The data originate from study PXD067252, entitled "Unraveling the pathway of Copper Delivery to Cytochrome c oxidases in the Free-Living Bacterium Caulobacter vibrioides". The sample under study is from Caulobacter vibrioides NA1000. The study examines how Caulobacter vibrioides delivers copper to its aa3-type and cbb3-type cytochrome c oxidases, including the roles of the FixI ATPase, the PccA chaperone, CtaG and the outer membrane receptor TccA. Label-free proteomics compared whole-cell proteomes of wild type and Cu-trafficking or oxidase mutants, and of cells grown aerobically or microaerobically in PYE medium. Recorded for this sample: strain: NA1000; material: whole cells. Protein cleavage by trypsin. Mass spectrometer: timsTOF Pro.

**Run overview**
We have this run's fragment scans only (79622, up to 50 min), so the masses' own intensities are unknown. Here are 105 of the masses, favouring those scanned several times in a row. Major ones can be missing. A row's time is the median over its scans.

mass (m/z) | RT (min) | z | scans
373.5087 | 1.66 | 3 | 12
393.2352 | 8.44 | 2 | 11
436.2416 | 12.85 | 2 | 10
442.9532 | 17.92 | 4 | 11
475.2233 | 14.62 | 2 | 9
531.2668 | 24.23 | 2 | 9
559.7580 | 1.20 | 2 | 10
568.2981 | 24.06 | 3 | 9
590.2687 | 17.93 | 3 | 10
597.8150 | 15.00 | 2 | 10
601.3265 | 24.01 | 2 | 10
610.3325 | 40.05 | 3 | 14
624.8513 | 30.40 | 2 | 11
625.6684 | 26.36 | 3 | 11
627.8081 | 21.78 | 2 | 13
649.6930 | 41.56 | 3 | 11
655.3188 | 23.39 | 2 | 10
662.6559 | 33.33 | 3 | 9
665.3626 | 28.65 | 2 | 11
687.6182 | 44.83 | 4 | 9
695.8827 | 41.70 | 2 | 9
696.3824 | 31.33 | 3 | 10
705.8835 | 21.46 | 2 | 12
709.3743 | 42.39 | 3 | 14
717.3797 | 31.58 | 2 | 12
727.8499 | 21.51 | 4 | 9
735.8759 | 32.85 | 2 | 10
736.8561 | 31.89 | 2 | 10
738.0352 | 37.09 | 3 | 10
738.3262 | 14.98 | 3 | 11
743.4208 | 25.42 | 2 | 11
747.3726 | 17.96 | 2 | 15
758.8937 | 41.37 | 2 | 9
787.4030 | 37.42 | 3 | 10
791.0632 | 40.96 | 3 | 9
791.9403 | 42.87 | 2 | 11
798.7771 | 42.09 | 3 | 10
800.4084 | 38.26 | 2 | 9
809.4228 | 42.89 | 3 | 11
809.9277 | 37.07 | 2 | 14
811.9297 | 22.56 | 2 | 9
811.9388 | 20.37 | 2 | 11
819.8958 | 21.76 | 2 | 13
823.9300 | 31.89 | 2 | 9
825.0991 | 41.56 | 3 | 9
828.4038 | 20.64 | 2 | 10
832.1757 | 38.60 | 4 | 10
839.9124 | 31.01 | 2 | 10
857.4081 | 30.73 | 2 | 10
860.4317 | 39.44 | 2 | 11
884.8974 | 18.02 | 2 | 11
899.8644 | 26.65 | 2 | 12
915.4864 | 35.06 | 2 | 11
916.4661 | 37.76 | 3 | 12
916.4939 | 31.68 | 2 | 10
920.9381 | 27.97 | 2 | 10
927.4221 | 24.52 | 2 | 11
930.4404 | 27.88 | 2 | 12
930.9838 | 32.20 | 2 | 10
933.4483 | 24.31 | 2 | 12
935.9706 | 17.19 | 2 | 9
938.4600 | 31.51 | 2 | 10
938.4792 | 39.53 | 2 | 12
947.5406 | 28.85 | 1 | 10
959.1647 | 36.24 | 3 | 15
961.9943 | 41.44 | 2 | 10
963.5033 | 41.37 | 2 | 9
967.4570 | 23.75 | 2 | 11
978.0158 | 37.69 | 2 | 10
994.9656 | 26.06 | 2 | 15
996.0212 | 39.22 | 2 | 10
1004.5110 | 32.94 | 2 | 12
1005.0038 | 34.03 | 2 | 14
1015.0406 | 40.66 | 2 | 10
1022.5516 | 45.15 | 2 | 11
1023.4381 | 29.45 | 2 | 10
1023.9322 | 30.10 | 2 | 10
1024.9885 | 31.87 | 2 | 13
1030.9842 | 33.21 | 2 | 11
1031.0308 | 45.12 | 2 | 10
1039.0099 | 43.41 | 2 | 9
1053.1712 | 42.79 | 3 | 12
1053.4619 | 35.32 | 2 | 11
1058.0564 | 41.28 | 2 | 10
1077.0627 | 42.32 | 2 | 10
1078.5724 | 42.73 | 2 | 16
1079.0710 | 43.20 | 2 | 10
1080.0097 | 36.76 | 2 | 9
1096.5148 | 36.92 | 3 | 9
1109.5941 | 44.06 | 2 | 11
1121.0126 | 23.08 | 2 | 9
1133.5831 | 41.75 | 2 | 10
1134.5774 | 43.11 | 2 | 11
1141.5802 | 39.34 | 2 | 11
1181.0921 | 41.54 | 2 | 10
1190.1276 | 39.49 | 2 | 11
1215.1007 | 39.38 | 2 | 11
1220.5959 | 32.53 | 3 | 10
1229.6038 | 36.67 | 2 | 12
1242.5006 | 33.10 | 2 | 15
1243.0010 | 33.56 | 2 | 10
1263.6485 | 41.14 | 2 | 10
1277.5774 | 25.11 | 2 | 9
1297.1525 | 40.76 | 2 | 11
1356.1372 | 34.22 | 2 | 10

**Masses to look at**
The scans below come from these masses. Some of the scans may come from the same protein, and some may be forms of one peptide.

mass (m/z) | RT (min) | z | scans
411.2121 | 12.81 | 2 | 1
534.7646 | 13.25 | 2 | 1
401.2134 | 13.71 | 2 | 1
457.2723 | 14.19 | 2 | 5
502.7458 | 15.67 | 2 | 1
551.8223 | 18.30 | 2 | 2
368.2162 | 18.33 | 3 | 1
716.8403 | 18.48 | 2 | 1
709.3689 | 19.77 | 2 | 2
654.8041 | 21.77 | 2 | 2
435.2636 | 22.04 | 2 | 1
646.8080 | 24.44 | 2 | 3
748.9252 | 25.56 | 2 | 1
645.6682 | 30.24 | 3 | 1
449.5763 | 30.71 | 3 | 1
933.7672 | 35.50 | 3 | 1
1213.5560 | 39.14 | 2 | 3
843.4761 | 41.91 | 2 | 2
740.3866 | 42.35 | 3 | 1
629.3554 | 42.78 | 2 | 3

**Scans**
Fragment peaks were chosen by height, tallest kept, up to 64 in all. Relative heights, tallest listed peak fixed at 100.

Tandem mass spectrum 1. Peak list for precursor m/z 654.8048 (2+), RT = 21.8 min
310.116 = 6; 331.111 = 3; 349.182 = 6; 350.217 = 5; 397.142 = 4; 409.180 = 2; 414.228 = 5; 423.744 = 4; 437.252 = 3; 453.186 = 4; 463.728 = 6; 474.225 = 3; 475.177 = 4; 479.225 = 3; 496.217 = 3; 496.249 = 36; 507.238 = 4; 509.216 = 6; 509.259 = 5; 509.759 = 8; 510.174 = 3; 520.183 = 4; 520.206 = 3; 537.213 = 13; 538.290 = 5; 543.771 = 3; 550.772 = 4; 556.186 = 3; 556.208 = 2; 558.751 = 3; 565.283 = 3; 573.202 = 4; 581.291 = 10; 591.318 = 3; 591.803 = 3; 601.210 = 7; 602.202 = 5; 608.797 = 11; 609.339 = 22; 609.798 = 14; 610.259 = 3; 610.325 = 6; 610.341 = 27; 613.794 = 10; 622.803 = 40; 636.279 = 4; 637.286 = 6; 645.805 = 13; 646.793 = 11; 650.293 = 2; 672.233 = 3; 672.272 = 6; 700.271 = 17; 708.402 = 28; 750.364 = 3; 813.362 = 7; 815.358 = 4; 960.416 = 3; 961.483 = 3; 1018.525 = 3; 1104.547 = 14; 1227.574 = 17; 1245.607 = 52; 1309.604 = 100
Marked peaks: [(310.116, "internal GDH"), (331.111, "b4-H2O+"), (349.182, "y3+"), (350.217, "internal HVI"), (409.180, "internal GDHV"), (414.228, "y7-H2O++"), (479.225, "y4-NH3+"), (496.249, "y4+"), (509.259, "y9++"), (543.771, "y10-H2O++"), (558.751, "b11-H2O++"), (581.291, "y11++"), (591.318, "y5-H2O+"), (601.210, "b6+"), (609.339, "y5+"), (622.803, "prec-CH4SO++"), (645.805, "prec-H2O++"), (672.272, "a7+"), (700.271, "b7+"), (708.402, "y6+"), (813.362, "b8+"), (960.416, "b9+"), (1104.547, "y10+")]
Suggested sequence: M[Oxidation]GSGDHVIFSSR
ID confidence: 0.99

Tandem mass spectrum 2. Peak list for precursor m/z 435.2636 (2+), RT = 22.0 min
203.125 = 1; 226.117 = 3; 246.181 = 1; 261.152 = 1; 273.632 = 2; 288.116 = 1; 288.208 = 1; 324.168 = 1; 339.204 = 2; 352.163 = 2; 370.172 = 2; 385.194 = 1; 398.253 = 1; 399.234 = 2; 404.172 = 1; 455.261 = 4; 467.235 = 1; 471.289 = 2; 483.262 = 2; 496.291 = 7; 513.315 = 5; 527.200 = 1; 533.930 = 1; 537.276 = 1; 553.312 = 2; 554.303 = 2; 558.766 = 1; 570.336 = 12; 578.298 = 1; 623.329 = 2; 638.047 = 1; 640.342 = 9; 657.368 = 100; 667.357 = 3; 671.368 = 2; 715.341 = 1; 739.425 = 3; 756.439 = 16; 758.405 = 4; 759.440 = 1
Marked peaks: [(288.208, "y2+"), (339.204, "b4-H2O+"), (370.172, "internal SGPQ"), (398.253, "y3-H2O+"), (399.234, "y3-NH3+"), (496.291, "y4-NH3+"), (513.315, "y4+"), (553.312, "y5-NH3+"), (570.336, "y5+"), (640.342, "y6-NH3+"), (657.368, "y6+"), (756.439, "y7+")]
Suggested sequence: IVSGPQIR
ID confidence: 0.99

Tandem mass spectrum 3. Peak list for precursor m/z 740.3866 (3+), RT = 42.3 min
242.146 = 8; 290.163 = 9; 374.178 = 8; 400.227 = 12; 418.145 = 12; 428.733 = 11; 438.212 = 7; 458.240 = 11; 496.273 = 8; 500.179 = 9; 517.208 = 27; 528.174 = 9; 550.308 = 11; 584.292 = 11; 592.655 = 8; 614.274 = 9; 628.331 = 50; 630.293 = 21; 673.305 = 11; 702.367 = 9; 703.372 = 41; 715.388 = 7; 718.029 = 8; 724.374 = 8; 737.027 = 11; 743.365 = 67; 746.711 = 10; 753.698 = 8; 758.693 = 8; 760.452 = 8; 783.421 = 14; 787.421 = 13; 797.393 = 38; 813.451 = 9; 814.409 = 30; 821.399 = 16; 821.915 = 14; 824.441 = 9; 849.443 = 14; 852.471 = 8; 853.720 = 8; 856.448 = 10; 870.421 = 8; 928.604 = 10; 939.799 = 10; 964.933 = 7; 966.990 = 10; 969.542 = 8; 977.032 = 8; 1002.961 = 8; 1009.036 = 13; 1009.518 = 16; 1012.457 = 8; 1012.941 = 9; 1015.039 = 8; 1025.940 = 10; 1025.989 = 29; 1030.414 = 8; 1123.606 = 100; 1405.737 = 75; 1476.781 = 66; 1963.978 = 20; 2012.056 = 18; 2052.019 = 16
Marked peaks: [(400.227, "y4+"), (418.145, "b4+"), (428.733, "y8++"), (496.273, "internal PGIID"), (500.179, "b5-NH3+"), (517.208, "b5+"), (628.331, "y6+"), (630.293, "b6+"), (702.367, "y21+++"), (703.372, "y14++"), (743.365, "b7+"), (797.393, "b8-NH3+"), (814.409, "b8+"), (856.448, "y8+"), (969.542, "y9+"), (1009.518, "y10-NH3+"), (1123.606, "y11+"), (1405.737, "y14+"), (1476.781, "b15+")]
Suggested sequence: NGDMVLLAPGQPGIIDEVPAGR
ID confidence: 0.99

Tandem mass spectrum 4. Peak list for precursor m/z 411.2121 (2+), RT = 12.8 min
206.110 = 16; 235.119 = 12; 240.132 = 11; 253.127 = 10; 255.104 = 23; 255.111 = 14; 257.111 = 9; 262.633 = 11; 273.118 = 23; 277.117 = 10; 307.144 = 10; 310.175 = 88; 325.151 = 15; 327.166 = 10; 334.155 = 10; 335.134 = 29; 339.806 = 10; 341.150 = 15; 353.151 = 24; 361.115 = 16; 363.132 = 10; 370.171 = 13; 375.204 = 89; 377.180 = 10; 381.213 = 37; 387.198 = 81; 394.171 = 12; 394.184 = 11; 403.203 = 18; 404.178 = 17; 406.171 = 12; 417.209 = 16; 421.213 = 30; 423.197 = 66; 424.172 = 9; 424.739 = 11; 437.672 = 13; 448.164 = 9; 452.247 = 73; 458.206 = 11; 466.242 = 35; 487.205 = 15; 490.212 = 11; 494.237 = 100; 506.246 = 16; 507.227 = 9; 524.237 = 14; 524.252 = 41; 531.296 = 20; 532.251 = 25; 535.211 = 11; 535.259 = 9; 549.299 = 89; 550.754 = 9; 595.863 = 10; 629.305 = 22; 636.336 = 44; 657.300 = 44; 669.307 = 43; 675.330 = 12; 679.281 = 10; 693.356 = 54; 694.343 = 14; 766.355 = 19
Marked peaks: [(240.132, "internal PAA"), (255.111, "b3-H2O+"), (273.118, "b3+"), (310.175, "y2+"), (327.166, "internal SPAA"), (353.151, "b4-NH3+"), (370.171, "b4+"), (381.213, "y3+"), (423.197, "b5-H2O+"), (452.247, "y4+"), (494.237, "b6-H2O+"), (549.299, "y5+"), (636.336, "y6+"), (657.300, "b7-H2O+"), (693.356, "y7+")]
Suggested sequence: QGSPAAYK
ID confidence: 0.99

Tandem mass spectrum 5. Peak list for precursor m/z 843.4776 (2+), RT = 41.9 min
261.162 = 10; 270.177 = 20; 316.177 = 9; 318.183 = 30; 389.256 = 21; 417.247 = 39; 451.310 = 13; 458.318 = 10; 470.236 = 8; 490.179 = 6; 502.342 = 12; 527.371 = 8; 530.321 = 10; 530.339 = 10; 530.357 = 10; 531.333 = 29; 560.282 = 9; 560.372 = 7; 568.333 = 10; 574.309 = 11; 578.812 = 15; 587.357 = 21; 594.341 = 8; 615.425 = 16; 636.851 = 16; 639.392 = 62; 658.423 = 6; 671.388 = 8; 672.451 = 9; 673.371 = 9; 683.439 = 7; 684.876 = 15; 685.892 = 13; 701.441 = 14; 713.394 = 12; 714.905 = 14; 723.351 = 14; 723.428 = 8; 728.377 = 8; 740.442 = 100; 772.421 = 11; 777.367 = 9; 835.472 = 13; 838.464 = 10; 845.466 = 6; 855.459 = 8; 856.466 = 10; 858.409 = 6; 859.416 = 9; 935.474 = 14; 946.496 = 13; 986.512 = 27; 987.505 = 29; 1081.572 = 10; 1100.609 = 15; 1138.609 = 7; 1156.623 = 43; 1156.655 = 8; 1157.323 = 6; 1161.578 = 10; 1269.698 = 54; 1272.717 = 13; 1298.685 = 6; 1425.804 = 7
Marked peaks: [(261.162, "b2+"), (318.183, "b3+"), (389.256, "a4+"), (417.247, "b4+"), (470.236, "internal DTPR"), (502.342, "a5+"), (530.339, "b5+"), (578.812, "y11++"), (587.357, "b6+"), (639.392, "y6+"), (684.876, "y13++"), (713.394, "y14++"), (723.428, "y7-NH3+"), (740.442, "y7+"), (855.459, "y8+"), (946.496, "b9+"), (986.512, "y9+"), (1081.572, "y10-H2O+"), (1138.609, "y11-H2O+"), (1156.623, "y11+"), (1269.698, "y12+"), (1425.804, "y14+")]
Suggested sequence: FLGVLGLMDTPRPAAK
ID confidence: 0.99

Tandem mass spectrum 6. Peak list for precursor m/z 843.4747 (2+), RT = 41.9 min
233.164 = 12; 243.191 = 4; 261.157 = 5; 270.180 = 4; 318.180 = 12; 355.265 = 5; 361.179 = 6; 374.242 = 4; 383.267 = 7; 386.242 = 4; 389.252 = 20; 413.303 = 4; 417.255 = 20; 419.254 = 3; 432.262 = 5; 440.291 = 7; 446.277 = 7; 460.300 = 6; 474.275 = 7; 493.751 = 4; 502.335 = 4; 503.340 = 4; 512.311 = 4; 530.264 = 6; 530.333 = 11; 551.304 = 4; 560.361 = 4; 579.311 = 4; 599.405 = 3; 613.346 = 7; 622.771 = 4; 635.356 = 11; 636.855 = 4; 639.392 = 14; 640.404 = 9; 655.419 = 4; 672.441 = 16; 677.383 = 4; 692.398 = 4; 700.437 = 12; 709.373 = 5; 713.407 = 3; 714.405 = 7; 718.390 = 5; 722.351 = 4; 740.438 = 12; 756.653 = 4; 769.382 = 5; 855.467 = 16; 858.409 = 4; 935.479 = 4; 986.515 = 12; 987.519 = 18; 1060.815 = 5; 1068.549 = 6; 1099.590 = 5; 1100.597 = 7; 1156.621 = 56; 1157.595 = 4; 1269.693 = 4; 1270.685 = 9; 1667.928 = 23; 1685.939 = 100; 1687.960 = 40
The same precursor as scan 5 and at about the same time. Shared peaks include scan 5's b5+, y6+, y7+, y8+, y9+, y11+, y12+ and y14++.
Marked peaks: [(233.164, "a2+"), (261.157, "b2+"), (270.180, "internal LGV"), (318.180, "b3+"), (383.267, "internal LGVL"), (386.242, "y4+"), (389.252, "a4+"), (417.255, "b4+"), (493.751, "y9++"), (502.335, "a5+"), (530.333, "b5+"), (635.356, "y12++"), (639.392, "y6+"), (672.441, "a7+"), (700.437, "b7+"), (713.407, "y14++"), (740.438, "y7+"), (855.467, "y8+"), (986.515, "y9+"), (1099.590, "y10+"), (1100.597, "y10+ M+1"), (1156.621, "y11+"), (1269.693, "y12+"), (1685.939, "prec+")]
Suggested sequence: FLGVLGLMDTPRPAAK
ID confidence: 0.99

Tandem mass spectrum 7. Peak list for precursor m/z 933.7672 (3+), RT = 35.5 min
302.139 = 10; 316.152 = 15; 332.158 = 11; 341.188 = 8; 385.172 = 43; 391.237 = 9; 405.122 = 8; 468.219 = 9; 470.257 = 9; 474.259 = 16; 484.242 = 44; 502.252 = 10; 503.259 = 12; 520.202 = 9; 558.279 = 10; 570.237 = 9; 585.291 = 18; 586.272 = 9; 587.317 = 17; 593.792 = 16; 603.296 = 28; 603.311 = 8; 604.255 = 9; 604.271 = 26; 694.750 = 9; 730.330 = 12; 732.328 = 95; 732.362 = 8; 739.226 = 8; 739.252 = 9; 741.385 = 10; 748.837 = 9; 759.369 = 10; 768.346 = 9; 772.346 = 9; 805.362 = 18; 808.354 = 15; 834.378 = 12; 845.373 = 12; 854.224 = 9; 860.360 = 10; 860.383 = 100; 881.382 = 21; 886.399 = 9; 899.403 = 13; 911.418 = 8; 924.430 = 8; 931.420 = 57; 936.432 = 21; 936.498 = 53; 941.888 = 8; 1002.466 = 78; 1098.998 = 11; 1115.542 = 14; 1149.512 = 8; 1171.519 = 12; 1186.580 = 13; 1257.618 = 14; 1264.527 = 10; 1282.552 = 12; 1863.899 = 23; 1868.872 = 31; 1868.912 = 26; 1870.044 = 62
Marked peaks: [(316.152, "b3+"), (332.158, "internal PYA"), (385.172, "b4-H2O+"), (474.259, "a5+"), (484.242, "b5-H2O+"), (502.252, "b5+"), (558.279, "y10++"), (585.291, "b6-H2O+"), (587.317, "internal PYAAIA"), (593.792, "y11++"), (603.296, "b6+"), (604.271, "y5+"), (732.328, "y6+"), (759.369, "y14++"), (860.383, "y7+"), (881.382, "b8+"), (931.420, "y8+"), (1002.466, "y9+"), (1098.998, "y20++"), (1115.542, "y10+"), (1149.512, "y21++"), (1186.580, "y11+"), (1257.618, "y12+"), (1264.527, "b12-H2O+"), (1282.552, "b12+"), (1868.872, "b18+")]
Suggested sequence: TDVSVTYDSADQPYAAIAAQQDGQER
ID confidence: 0.99

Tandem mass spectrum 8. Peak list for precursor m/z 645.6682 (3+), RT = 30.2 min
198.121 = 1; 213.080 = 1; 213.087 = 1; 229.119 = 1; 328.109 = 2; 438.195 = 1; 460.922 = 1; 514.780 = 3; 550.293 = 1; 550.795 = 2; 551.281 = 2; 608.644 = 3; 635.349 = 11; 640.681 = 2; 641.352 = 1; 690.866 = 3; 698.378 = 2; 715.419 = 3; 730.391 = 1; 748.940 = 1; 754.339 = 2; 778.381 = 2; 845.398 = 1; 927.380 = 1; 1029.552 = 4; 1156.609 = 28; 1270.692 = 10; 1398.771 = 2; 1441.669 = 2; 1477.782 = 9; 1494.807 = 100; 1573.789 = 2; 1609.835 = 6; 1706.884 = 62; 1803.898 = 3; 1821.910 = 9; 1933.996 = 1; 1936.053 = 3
Marked peaks: [(213.087, "internal DP"), (229.119, "b2+"), (514.780, "y9++"), (550.293, "y10++"), (550.795, "y10++ M+1"), (551.281, "internal PDPQL"), (635.349, "y12++"), (690.866, "y13-NH3++"), (715.419, "y6+"), (1156.609, "y11+"), (1477.782, "y14-NH3+"), (1494.807, "y14+"), (1609.835, "y15+"), (1706.884, "y16+"), (1803.898, "y17-H2O+"), (1821.910, "y17+")]
Suggested sequence: IDPDPQLGAPTDEAAIRR
ID confidence: 0.99

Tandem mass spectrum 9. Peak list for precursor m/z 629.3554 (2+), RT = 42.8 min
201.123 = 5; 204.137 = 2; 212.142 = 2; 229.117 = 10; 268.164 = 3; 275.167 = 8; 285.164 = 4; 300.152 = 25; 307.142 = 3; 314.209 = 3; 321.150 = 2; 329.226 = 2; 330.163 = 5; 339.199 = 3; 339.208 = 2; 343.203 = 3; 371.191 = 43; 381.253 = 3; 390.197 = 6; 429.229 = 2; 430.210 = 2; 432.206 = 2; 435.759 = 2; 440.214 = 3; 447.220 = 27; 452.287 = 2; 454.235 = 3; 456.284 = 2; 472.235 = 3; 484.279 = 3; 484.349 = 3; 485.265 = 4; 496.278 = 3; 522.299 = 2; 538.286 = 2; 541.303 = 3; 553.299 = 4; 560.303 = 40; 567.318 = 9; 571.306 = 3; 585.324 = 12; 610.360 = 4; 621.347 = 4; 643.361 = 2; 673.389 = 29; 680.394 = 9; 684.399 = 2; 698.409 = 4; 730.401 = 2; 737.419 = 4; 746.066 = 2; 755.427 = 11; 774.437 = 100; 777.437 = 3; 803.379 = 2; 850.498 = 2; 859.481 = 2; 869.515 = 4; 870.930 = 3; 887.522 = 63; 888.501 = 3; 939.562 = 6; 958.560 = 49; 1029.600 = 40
Marked peaks: [(201.123, "a2+"), (204.137, "y2+"), (229.117, "b2+"), (275.167, "y3+"), (300.152, "b3+"), (371.191, "b4+"), (390.197, "y4+"), (447.220, "y5+"), (456.284, "a5+"), (484.279, "b5+"), (560.303, "y6+"), (567.318, "b6-H2O+"), (585.324, "b6+"), (673.389, "y7+"), (680.394, "b7-H2O+"), (698.409, "b7+"), (774.437, "y8+"), (850.498, "b9-H2O+"), (869.515, "y9-H2O+"), (887.522, "y9+"), (958.560, "y10+"), (1029.600, "y11+")]
Suggested sequence: DLAAITLLGDAGK
ID confidence: 0.99

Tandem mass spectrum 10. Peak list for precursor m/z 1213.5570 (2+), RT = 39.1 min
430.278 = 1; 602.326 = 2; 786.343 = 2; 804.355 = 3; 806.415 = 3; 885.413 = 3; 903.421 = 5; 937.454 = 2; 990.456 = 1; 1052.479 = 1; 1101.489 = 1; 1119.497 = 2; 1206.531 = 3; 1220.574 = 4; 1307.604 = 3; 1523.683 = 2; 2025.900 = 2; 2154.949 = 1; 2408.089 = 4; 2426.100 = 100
Marked peaks: [(430.278, "y4+"), (602.326, "y6+"), (786.343, "b8-H2O+"), (804.355, "b8+"), (806.415, "y8+"), (885.413, "b9-H2O+"), (903.421, "b9+"), (937.454, "y9+"), (990.456, "b10+"), (1052.479, "y10+"), (1101.489, "b11-H2O+"), (1119.497, "b11+"), (1206.531, "b12+"), (1220.574, "y12+"), (1307.604, "y13+"), (1523.683, "y15+"), (2025.900, "y20+"), (2154.949, "y21+"), (2426.100, "prec+")]
Suggested sequence: GTLEGC[Carbamidomethyl]SVVSESPADMGFGDAAIR
ID confidence: 0.99

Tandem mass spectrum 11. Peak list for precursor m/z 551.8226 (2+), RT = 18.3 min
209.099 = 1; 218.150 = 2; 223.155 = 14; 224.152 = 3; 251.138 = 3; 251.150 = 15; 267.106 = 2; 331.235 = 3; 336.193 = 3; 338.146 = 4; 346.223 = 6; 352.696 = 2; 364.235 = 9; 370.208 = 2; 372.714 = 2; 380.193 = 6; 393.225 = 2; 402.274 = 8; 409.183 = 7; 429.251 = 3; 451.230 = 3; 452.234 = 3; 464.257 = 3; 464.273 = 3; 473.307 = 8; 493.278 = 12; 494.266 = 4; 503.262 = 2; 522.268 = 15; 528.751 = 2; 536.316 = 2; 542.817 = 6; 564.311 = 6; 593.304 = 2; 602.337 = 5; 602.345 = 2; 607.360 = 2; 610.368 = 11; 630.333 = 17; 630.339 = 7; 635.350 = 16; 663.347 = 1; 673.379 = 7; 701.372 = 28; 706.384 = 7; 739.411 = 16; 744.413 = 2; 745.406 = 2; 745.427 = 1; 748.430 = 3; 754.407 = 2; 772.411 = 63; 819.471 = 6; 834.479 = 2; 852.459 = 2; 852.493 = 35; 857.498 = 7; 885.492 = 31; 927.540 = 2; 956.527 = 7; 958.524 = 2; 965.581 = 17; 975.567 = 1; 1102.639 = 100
Marked peaks: [(218.150, "y2+"), (223.155, "a2+"), (251.150, "b2+"), (331.235, "y3+"), (338.146, "internal EHA"), (346.223, "b3-H2O+"), (364.235, "b3+"), (370.208, "y7++"), (380.193, "internal IEH"), (393.225, "internal HAAL"), (402.274, "y4+"), (409.183, "internal EHAA"), (451.230, "internal IEHA"), (473.307, "y5+"), (493.278, "b4+"), (542.817, "prec-H2O++"), (602.345, "a5+"), (610.368, "y6+"), (630.333, "b5+"), (673.379, "a6+"), (701.372, "b6+"), (739.411, "y7+"), (744.413, "a7+"), (754.407, "b7-H2O+"), (772.411, "b7+"), (834.479, "y8-H2O+"), (852.493, "y8+"), (857.498, "a8+"), (885.492, "b8+"), (956.527, "b9+"), (965.581, "y9+"), (1102.639, "prec+")]
Suggested sequence: HLIEHAALAK
ID confidence: 0.99

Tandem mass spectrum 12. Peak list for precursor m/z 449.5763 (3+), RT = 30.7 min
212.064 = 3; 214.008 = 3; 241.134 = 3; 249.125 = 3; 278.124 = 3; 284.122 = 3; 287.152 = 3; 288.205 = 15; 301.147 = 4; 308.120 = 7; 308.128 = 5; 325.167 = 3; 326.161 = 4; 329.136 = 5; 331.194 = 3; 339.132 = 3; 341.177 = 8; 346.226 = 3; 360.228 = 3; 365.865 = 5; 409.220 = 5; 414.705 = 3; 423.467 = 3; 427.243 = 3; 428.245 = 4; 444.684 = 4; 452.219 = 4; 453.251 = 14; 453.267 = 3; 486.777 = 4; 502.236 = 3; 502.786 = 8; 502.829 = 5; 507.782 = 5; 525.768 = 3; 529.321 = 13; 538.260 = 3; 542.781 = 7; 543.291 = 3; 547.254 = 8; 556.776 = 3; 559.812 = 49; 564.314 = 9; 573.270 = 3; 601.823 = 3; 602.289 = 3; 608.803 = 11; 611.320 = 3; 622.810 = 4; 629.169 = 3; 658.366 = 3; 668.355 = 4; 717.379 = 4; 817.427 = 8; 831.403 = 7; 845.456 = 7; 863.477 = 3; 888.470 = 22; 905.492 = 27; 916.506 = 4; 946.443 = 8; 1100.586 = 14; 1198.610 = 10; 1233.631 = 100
Marked peaks: [(288.205, "y2+"), (409.220, "y6-NH3++"), (453.251, "y7++"), (502.786, "y8++"), (559.812, "y9++"), (564.314, "y4+"), (608.803, "y10-NH3++"), (817.427, "y6-NH3+"), (888.470, "y7-NH3+"), (905.492, "y7+"), (1100.586, "y9-H2O+"), (1233.631, "y10+")]
Suggested sequence: LDNVANRFELR
ID confidence: 0.99

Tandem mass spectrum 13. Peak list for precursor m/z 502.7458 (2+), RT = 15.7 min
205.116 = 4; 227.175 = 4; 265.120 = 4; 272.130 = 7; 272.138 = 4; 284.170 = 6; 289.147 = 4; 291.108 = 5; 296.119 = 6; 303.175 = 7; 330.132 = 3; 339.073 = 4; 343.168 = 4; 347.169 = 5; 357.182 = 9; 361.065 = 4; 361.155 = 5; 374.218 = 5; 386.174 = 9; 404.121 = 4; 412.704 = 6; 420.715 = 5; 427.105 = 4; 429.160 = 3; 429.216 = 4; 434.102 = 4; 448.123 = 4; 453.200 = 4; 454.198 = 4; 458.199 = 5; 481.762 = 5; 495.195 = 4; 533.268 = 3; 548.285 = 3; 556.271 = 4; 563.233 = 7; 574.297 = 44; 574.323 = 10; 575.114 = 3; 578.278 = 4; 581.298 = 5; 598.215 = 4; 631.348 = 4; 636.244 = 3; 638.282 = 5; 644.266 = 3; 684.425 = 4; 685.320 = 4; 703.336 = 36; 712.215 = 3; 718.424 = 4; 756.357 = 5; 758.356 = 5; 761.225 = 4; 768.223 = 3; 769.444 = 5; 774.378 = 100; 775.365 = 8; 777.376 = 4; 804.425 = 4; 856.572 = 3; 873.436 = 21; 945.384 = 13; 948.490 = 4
Marked peaks: [(303.175, "y2+"), (330.132, "internal EAE"), (343.168, "y6-H2O++"), (357.182, "y3-NH3+"), (374.218, "y3+"), (574.297, "y5+"), (685.320, "y6-H2O+"), (703.336, "y6+"), (756.357, "y7-H2O+"), (774.378, "y7+"), (873.436, "y8+")]
Suggested sequence: MVAEAEAQR
ID confidence: 0.99

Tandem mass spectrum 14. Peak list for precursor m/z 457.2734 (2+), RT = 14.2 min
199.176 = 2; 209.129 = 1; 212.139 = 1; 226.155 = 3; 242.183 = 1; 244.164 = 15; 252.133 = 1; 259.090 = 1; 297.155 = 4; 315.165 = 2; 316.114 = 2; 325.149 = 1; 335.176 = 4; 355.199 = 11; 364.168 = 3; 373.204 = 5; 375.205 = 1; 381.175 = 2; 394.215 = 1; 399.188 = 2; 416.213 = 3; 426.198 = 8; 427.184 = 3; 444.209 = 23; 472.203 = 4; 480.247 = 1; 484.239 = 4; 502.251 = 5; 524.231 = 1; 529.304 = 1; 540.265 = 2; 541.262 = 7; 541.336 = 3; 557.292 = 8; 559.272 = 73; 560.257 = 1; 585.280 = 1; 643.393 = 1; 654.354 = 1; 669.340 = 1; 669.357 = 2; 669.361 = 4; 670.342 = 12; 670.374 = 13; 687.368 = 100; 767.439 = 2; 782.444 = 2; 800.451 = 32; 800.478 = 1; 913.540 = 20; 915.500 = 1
Marked peaks: [(226.155, "y2-H2O+"), (244.164, "y2+"), (259.090, "internal EE"), (297.155, "internal KGE-H2O"), (315.165, "internal KGE"), (316.114, "internal GEE"), (355.199, "y3-H2O+"), (373.204, "y3+"), (444.209, "internal KGEE"), (484.239, "y4-H2O+"), (502.251, "y4+"), (541.262, "y5-H2O+"), (541.336, "b5+"), (559.272, "y5+"), (669.357, "y6-H2O+"), (670.342, "y6-NH3+"), (670.374, "b6+"), (687.368, "y6+"), (767.439, "b7+"), (782.444, "y7-H2O+"), (800.451, "y7+"), (913.540, "prec+")]
Suggested sequence: LLKGEEPK
ID confidence: 0.99

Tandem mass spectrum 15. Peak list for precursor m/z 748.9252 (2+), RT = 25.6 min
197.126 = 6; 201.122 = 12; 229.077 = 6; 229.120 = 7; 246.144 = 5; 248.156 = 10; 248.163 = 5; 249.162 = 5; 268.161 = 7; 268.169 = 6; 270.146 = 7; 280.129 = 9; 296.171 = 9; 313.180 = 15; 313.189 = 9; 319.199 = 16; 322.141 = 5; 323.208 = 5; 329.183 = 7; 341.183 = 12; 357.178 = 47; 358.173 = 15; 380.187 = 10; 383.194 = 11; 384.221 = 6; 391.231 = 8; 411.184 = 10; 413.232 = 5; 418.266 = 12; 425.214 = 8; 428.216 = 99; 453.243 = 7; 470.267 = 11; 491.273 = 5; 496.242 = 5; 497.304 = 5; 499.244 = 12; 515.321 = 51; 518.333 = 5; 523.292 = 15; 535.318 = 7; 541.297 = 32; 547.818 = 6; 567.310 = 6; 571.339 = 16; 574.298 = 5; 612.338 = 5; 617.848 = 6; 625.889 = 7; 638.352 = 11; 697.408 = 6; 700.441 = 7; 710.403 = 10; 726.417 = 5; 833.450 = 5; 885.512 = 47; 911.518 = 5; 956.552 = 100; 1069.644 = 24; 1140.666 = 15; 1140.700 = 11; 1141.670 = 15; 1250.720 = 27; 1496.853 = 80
Marked peaks: [(329.183, "a3+"), (357.178, "b3+"), (411.184, "b4-NH3+"), (428.216, "b4+"), (535.318, "y9++"), (697.408, "b6+"), (1069.644, "y9+"), (1140.666, "y10+"), (1141.670, "y10+ M+1"), (1496.853, "prec+")]
Suggested sequence: ENIARLLKGEEPK
ID confidence: 0.40
Could also be: ENIALRLKGEEPK, 0.30; something else, 0.30

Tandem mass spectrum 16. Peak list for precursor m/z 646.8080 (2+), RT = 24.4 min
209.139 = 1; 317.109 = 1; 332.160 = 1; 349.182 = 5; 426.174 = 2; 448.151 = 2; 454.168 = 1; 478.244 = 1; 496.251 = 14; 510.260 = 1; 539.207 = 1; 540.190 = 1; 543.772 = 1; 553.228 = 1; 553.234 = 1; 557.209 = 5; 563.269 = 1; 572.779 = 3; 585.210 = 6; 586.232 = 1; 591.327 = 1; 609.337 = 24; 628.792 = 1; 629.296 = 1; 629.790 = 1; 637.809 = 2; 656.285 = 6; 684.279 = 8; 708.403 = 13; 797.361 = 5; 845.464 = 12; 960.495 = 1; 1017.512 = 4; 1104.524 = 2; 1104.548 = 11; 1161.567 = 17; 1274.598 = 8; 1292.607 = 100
Against scan 1, the neutral mass is about 15.99 Da lighter. The peaks in common include that scan's y3+, y4+, y5+, y6+ and y10+. Moved by the same mass: scan 1's b6+ to 585.210, b7+ to 684.279, b8+ to 797.361.
Marked peaks: [(317.109, "internal GSGD"), (332.160, "y3-NH3+"), (349.182, "y3+"), (448.151, "b5+"), (478.244, "y4-H2O+"), (496.251, "y4+"), (543.772, "y10-H2O++"), (572.779, "y11-NH3++"), (585.210, "b6+"), (591.327, "y5-H2O+"), (609.337, "y5+"), (656.285, "a7+"), (684.279, "b7+"), (708.403, "y6+"), (797.361, "b8+"), (845.464, "y7+"), (960.495, "y8+"), (1017.512, "y9+"), (1104.548, "y10+"), (1161.567, "y11+"), (1292.607, "prec+")]
Suggested sequence: MGSGDHVIFSSR
ID confidence: 0.99

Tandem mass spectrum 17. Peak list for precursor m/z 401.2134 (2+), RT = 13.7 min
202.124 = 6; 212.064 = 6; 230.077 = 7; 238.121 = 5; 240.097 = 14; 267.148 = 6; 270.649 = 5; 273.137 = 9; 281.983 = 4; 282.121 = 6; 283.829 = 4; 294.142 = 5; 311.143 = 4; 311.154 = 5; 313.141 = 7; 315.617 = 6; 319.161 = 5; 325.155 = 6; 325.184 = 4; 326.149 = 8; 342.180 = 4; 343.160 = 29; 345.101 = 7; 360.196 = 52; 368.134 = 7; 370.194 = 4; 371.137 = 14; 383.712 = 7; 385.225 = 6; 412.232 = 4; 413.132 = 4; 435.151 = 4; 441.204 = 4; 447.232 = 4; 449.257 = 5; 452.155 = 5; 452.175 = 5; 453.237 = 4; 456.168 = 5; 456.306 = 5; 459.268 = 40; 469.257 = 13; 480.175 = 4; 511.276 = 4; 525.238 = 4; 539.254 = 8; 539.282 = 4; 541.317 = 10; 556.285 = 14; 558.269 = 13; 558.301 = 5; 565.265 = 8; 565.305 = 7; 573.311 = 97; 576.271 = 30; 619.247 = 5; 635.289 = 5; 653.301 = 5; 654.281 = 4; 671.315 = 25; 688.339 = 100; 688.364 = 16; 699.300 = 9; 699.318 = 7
Marked peaks: [(230.077, "internal DN"), (325.155, "b3-H2O+"), (343.160, "b3+"), (360.196, "y3+"), (459.268, "y4+"), (556.285, "y5-NH3+"), (573.311, "y5+"), (671.315, "y6-NH3+"), (688.339, "y6+")]
Suggested sequence: LDNVANR
ID confidence: 0.98

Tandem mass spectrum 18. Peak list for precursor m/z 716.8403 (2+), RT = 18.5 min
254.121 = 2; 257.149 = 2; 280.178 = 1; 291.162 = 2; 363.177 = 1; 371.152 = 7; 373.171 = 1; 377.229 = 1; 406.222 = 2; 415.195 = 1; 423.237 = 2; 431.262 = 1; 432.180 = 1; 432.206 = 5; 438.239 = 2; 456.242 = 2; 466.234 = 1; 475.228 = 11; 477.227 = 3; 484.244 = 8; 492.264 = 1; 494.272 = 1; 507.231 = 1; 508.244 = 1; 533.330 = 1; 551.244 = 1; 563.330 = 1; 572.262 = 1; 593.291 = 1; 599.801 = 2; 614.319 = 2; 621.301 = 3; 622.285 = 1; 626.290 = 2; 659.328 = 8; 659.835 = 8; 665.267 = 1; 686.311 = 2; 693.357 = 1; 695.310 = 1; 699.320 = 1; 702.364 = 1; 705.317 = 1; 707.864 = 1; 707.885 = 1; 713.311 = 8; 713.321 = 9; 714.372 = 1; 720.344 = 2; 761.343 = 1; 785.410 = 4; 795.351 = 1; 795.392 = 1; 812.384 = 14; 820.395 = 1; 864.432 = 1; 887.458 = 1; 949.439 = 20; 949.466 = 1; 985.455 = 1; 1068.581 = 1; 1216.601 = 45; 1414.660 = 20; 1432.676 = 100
Marked peaks: [(371.152, "b4+"), (432.206, "y3+"), (466.234, "b5-H2O+"), (475.228, "y8++"), (484.244, "b5+"), (599.801, "y11-H2O++"), (621.301, "b6+"), (626.290, "y5+"), (659.328, "y12++"), (659.835, "y12++ M+1"), (695.310, "y6-H2O+"), (702.364, "b7-H2O+"), (713.311, "y6+"), (795.351, "y7-NH3+"), (812.384, "y7+"), (864.432, "b9+"), (949.439, "y8+"), (1216.601, "y11+"), (1432.676, "prec+")]
Suggested sequence: DTPGIHVSGHPC[Carbamidomethyl]R
ID confidence: 0.99

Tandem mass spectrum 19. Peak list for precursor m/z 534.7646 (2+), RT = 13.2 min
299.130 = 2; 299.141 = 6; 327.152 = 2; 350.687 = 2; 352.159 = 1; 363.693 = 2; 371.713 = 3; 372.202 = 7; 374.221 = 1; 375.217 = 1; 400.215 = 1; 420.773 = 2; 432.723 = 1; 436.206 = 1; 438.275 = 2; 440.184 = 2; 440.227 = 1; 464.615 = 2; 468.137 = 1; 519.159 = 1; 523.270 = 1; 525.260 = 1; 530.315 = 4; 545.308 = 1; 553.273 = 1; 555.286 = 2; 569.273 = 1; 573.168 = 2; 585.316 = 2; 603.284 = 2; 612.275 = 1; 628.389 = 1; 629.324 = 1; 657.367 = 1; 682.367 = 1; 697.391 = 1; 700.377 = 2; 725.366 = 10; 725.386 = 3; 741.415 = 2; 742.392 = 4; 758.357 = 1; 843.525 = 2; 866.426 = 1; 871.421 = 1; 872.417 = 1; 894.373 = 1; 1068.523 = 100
Marked peaks: [(299.141, "a2+"), (374.221, "y3+"), (530.315, "y4+"), (725.366, "y6-NH3+"), (742.392, "y6+"), (1068.523, "prec+")]
Suggested sequence: YYPDRAQR
ID confidence: 0.90

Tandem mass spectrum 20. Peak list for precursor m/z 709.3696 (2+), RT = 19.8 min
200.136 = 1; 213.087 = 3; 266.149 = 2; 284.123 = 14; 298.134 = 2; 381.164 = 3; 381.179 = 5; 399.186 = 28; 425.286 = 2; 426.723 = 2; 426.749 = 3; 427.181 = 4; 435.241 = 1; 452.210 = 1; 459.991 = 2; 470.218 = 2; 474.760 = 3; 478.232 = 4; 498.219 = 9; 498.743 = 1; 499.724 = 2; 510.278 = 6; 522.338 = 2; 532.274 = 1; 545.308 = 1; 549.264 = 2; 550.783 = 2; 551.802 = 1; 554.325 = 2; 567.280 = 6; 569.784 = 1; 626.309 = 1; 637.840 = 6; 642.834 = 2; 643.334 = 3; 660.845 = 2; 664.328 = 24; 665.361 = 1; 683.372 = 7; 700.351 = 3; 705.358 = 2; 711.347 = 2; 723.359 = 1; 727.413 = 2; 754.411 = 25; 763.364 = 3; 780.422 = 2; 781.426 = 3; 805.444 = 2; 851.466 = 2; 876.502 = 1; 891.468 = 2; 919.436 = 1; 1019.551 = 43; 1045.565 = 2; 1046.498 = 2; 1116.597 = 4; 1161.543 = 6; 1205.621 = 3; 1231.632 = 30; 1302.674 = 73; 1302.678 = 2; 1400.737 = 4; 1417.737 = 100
Marked peaks: [(213.087, "internal PD"), (266.149, "internal APP"), (284.123, "y3-H2O+"), (381.179, "y4-H2O+"), (399.186, "y4+"), (425.286, "b4+"), (427.181, "internal PAEE"), (452.210, "y5-H2O+"), (470.218, "y5+"), (474.760, "b9++"), (478.232, "internal PPAPD"), (498.219, "internal PAEEA"), (510.278, "b10++"), (549.264, "y6-H2O+"), (554.325, "b5+"), (567.280, "y6+"), (642.834, "b13-H2O++"), (664.328, "y7+"), (665.361, "b6-H2O+"), (683.372, "b6+"), (754.411, "b7+"), (851.466, "b8+"), (1019.551, "b10+"), (1116.597, "b11+"), (1161.543, "y12+"), (1231.632, "b12+"), (1302.674, "b13+"), (1417.737, "prec+")]
Suggested sequence: KKPAEEAPPAPDAP
ID confidence: 0.99

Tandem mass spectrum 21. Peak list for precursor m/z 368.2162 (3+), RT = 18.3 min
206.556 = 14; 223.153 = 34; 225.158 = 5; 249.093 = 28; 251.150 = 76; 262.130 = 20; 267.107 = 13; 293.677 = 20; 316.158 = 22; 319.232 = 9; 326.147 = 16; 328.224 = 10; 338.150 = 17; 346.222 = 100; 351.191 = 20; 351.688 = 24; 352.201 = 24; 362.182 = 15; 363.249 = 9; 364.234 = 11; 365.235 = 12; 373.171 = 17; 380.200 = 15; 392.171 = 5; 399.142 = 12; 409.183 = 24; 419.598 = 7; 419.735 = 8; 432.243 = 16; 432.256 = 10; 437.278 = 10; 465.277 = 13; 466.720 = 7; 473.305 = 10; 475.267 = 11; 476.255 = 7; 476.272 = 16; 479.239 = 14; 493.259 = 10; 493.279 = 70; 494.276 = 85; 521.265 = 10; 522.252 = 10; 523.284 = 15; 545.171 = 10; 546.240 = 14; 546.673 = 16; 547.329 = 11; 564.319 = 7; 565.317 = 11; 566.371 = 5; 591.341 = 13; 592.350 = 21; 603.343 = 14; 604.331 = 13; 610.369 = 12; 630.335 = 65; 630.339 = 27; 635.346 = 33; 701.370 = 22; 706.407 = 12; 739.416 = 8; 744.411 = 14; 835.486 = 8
The same neutral mass as scan 11, at another charge and at about the same time. Shared peaks include scan 11's b2+, b3+, b4+, b5+, b6+, y5+, y6+ and y7+.
Marked peaks: [(223.153, "a2+"), (251.150, "b2+"), (346.222, "b3-H2O+"), (351.191, "b6++"), (364.234, "b3+"), (409.183, "internal EHAA"), (473.305, "y5+"), (475.267, "b4-H2O+"), (493.279, "b4+"), (610.369, "y6+"), (630.335, "b5+"), (701.370, "b6+"), (739.416, "y7+")]
Suggested sequence: HLIEHAALAK
ID confidence: 0.99

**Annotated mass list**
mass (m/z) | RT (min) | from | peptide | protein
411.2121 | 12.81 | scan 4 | QGSPAAYK | LptE superfamily protein (A0A0H3CG81)
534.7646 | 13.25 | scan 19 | YYPDRAQR | tonB1
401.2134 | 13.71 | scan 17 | LDNVANR | LptE superfamily protein (A0A0H3CG81)
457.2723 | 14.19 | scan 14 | LLKGEEPK | plsY
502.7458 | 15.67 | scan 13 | MVAEAEAQR | P-type Zn(2+) transporter (A0A0H3CA19)
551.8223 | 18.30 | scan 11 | HLIEHAALAK | Metal-dependent hydrolase (A0A0H3C8R5)
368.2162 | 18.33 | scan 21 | HLIEHAALAK | Metal-dependent hydrolase (A0A0H3C8R5)
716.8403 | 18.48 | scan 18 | DTPGIHVSGHPC[Carbamidomethyl]R | Metal-dependent hydrolase (A0A0H3C8R5)
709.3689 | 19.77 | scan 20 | KKPAEEAPPAPDAP | plsY
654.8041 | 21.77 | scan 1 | M[Oxidation]GSGDHVIFSSR | Metal-dependent hydrolase (A0A0H3C8R5)
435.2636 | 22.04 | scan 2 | IVSGPQIR | Metal-dependent hydrolase (A0A0H3C8R5)
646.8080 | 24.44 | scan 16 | MGSGDHVIFSSR | Metal-dependent hydrolase (A0A0H3C8R5)
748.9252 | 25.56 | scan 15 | ENIARLLKGEEPK (only a guess) | plsY, if the peptide is right
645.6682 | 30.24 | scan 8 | IDPDPQLGAPTDEAAIRR | Metal-dependent hydrolase (A0A0H3C8R5)
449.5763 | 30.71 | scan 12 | LDNVANRFELR | LptE superfamily protein (A0A0H3CG81)
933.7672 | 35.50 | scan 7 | TDVSVTYDSADQPYAAIAAQQDGQER | LptE superfamily protein (A0A0H3CG81)
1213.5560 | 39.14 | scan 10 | GTLEGC[Carbamidomethyl]SVVSESPADMGFGDAAIR | tonB1
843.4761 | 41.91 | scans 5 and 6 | FLGVLGLMDTPRPAAK | P-type Zn(2+) transporter (A0A0H3CA19)
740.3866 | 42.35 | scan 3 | NGDMVLLAPGQPGIIDEVPAGR | Metal-dependent hydrolase (A0A0H3C8R5)
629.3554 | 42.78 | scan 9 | DLAAITLLGDAGK | plsY

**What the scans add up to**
- Scans 1, 2, 3, 8, 11, 16, 18 and 21: 6 peptides of Metal-dependent hydrolase (CCNA_02012, A0A0H3C8R5). These scans cover residues 171-188, 325-336, 364-376, 400-409, 421-442 and 482-489 of its 559 residues.
- Scans 4, 7, 12 and 17: 4 peptides of LptE superfamily protein (CCNA_03866, A0A0H3CG81). These scans cover residues 64-71, 87-97 and 118-143 of its 166 residues.
- Scans 5, 6 and 13: 2 peptides of P-type Zn(2+) transporter (CCNA_02811, A0A0H3CA19). These scans cover residues 262-270 and 489-504 of its 677 residues.
- Scans 9, 14 and 20: 3 peptides of Glycerol-3-phosphate acyltransferase (plsY, B8GZK4). These scans cover residues 60-72, 194-201 and 205-218 of its 218 residues. Scan 15 may belong here too.
- Scans 10 and 19: 2 peptides of TonB1 protein (tonB1, A0A0H3C912). These scans cover residues 164-171 and 188-211 of its 243 residues.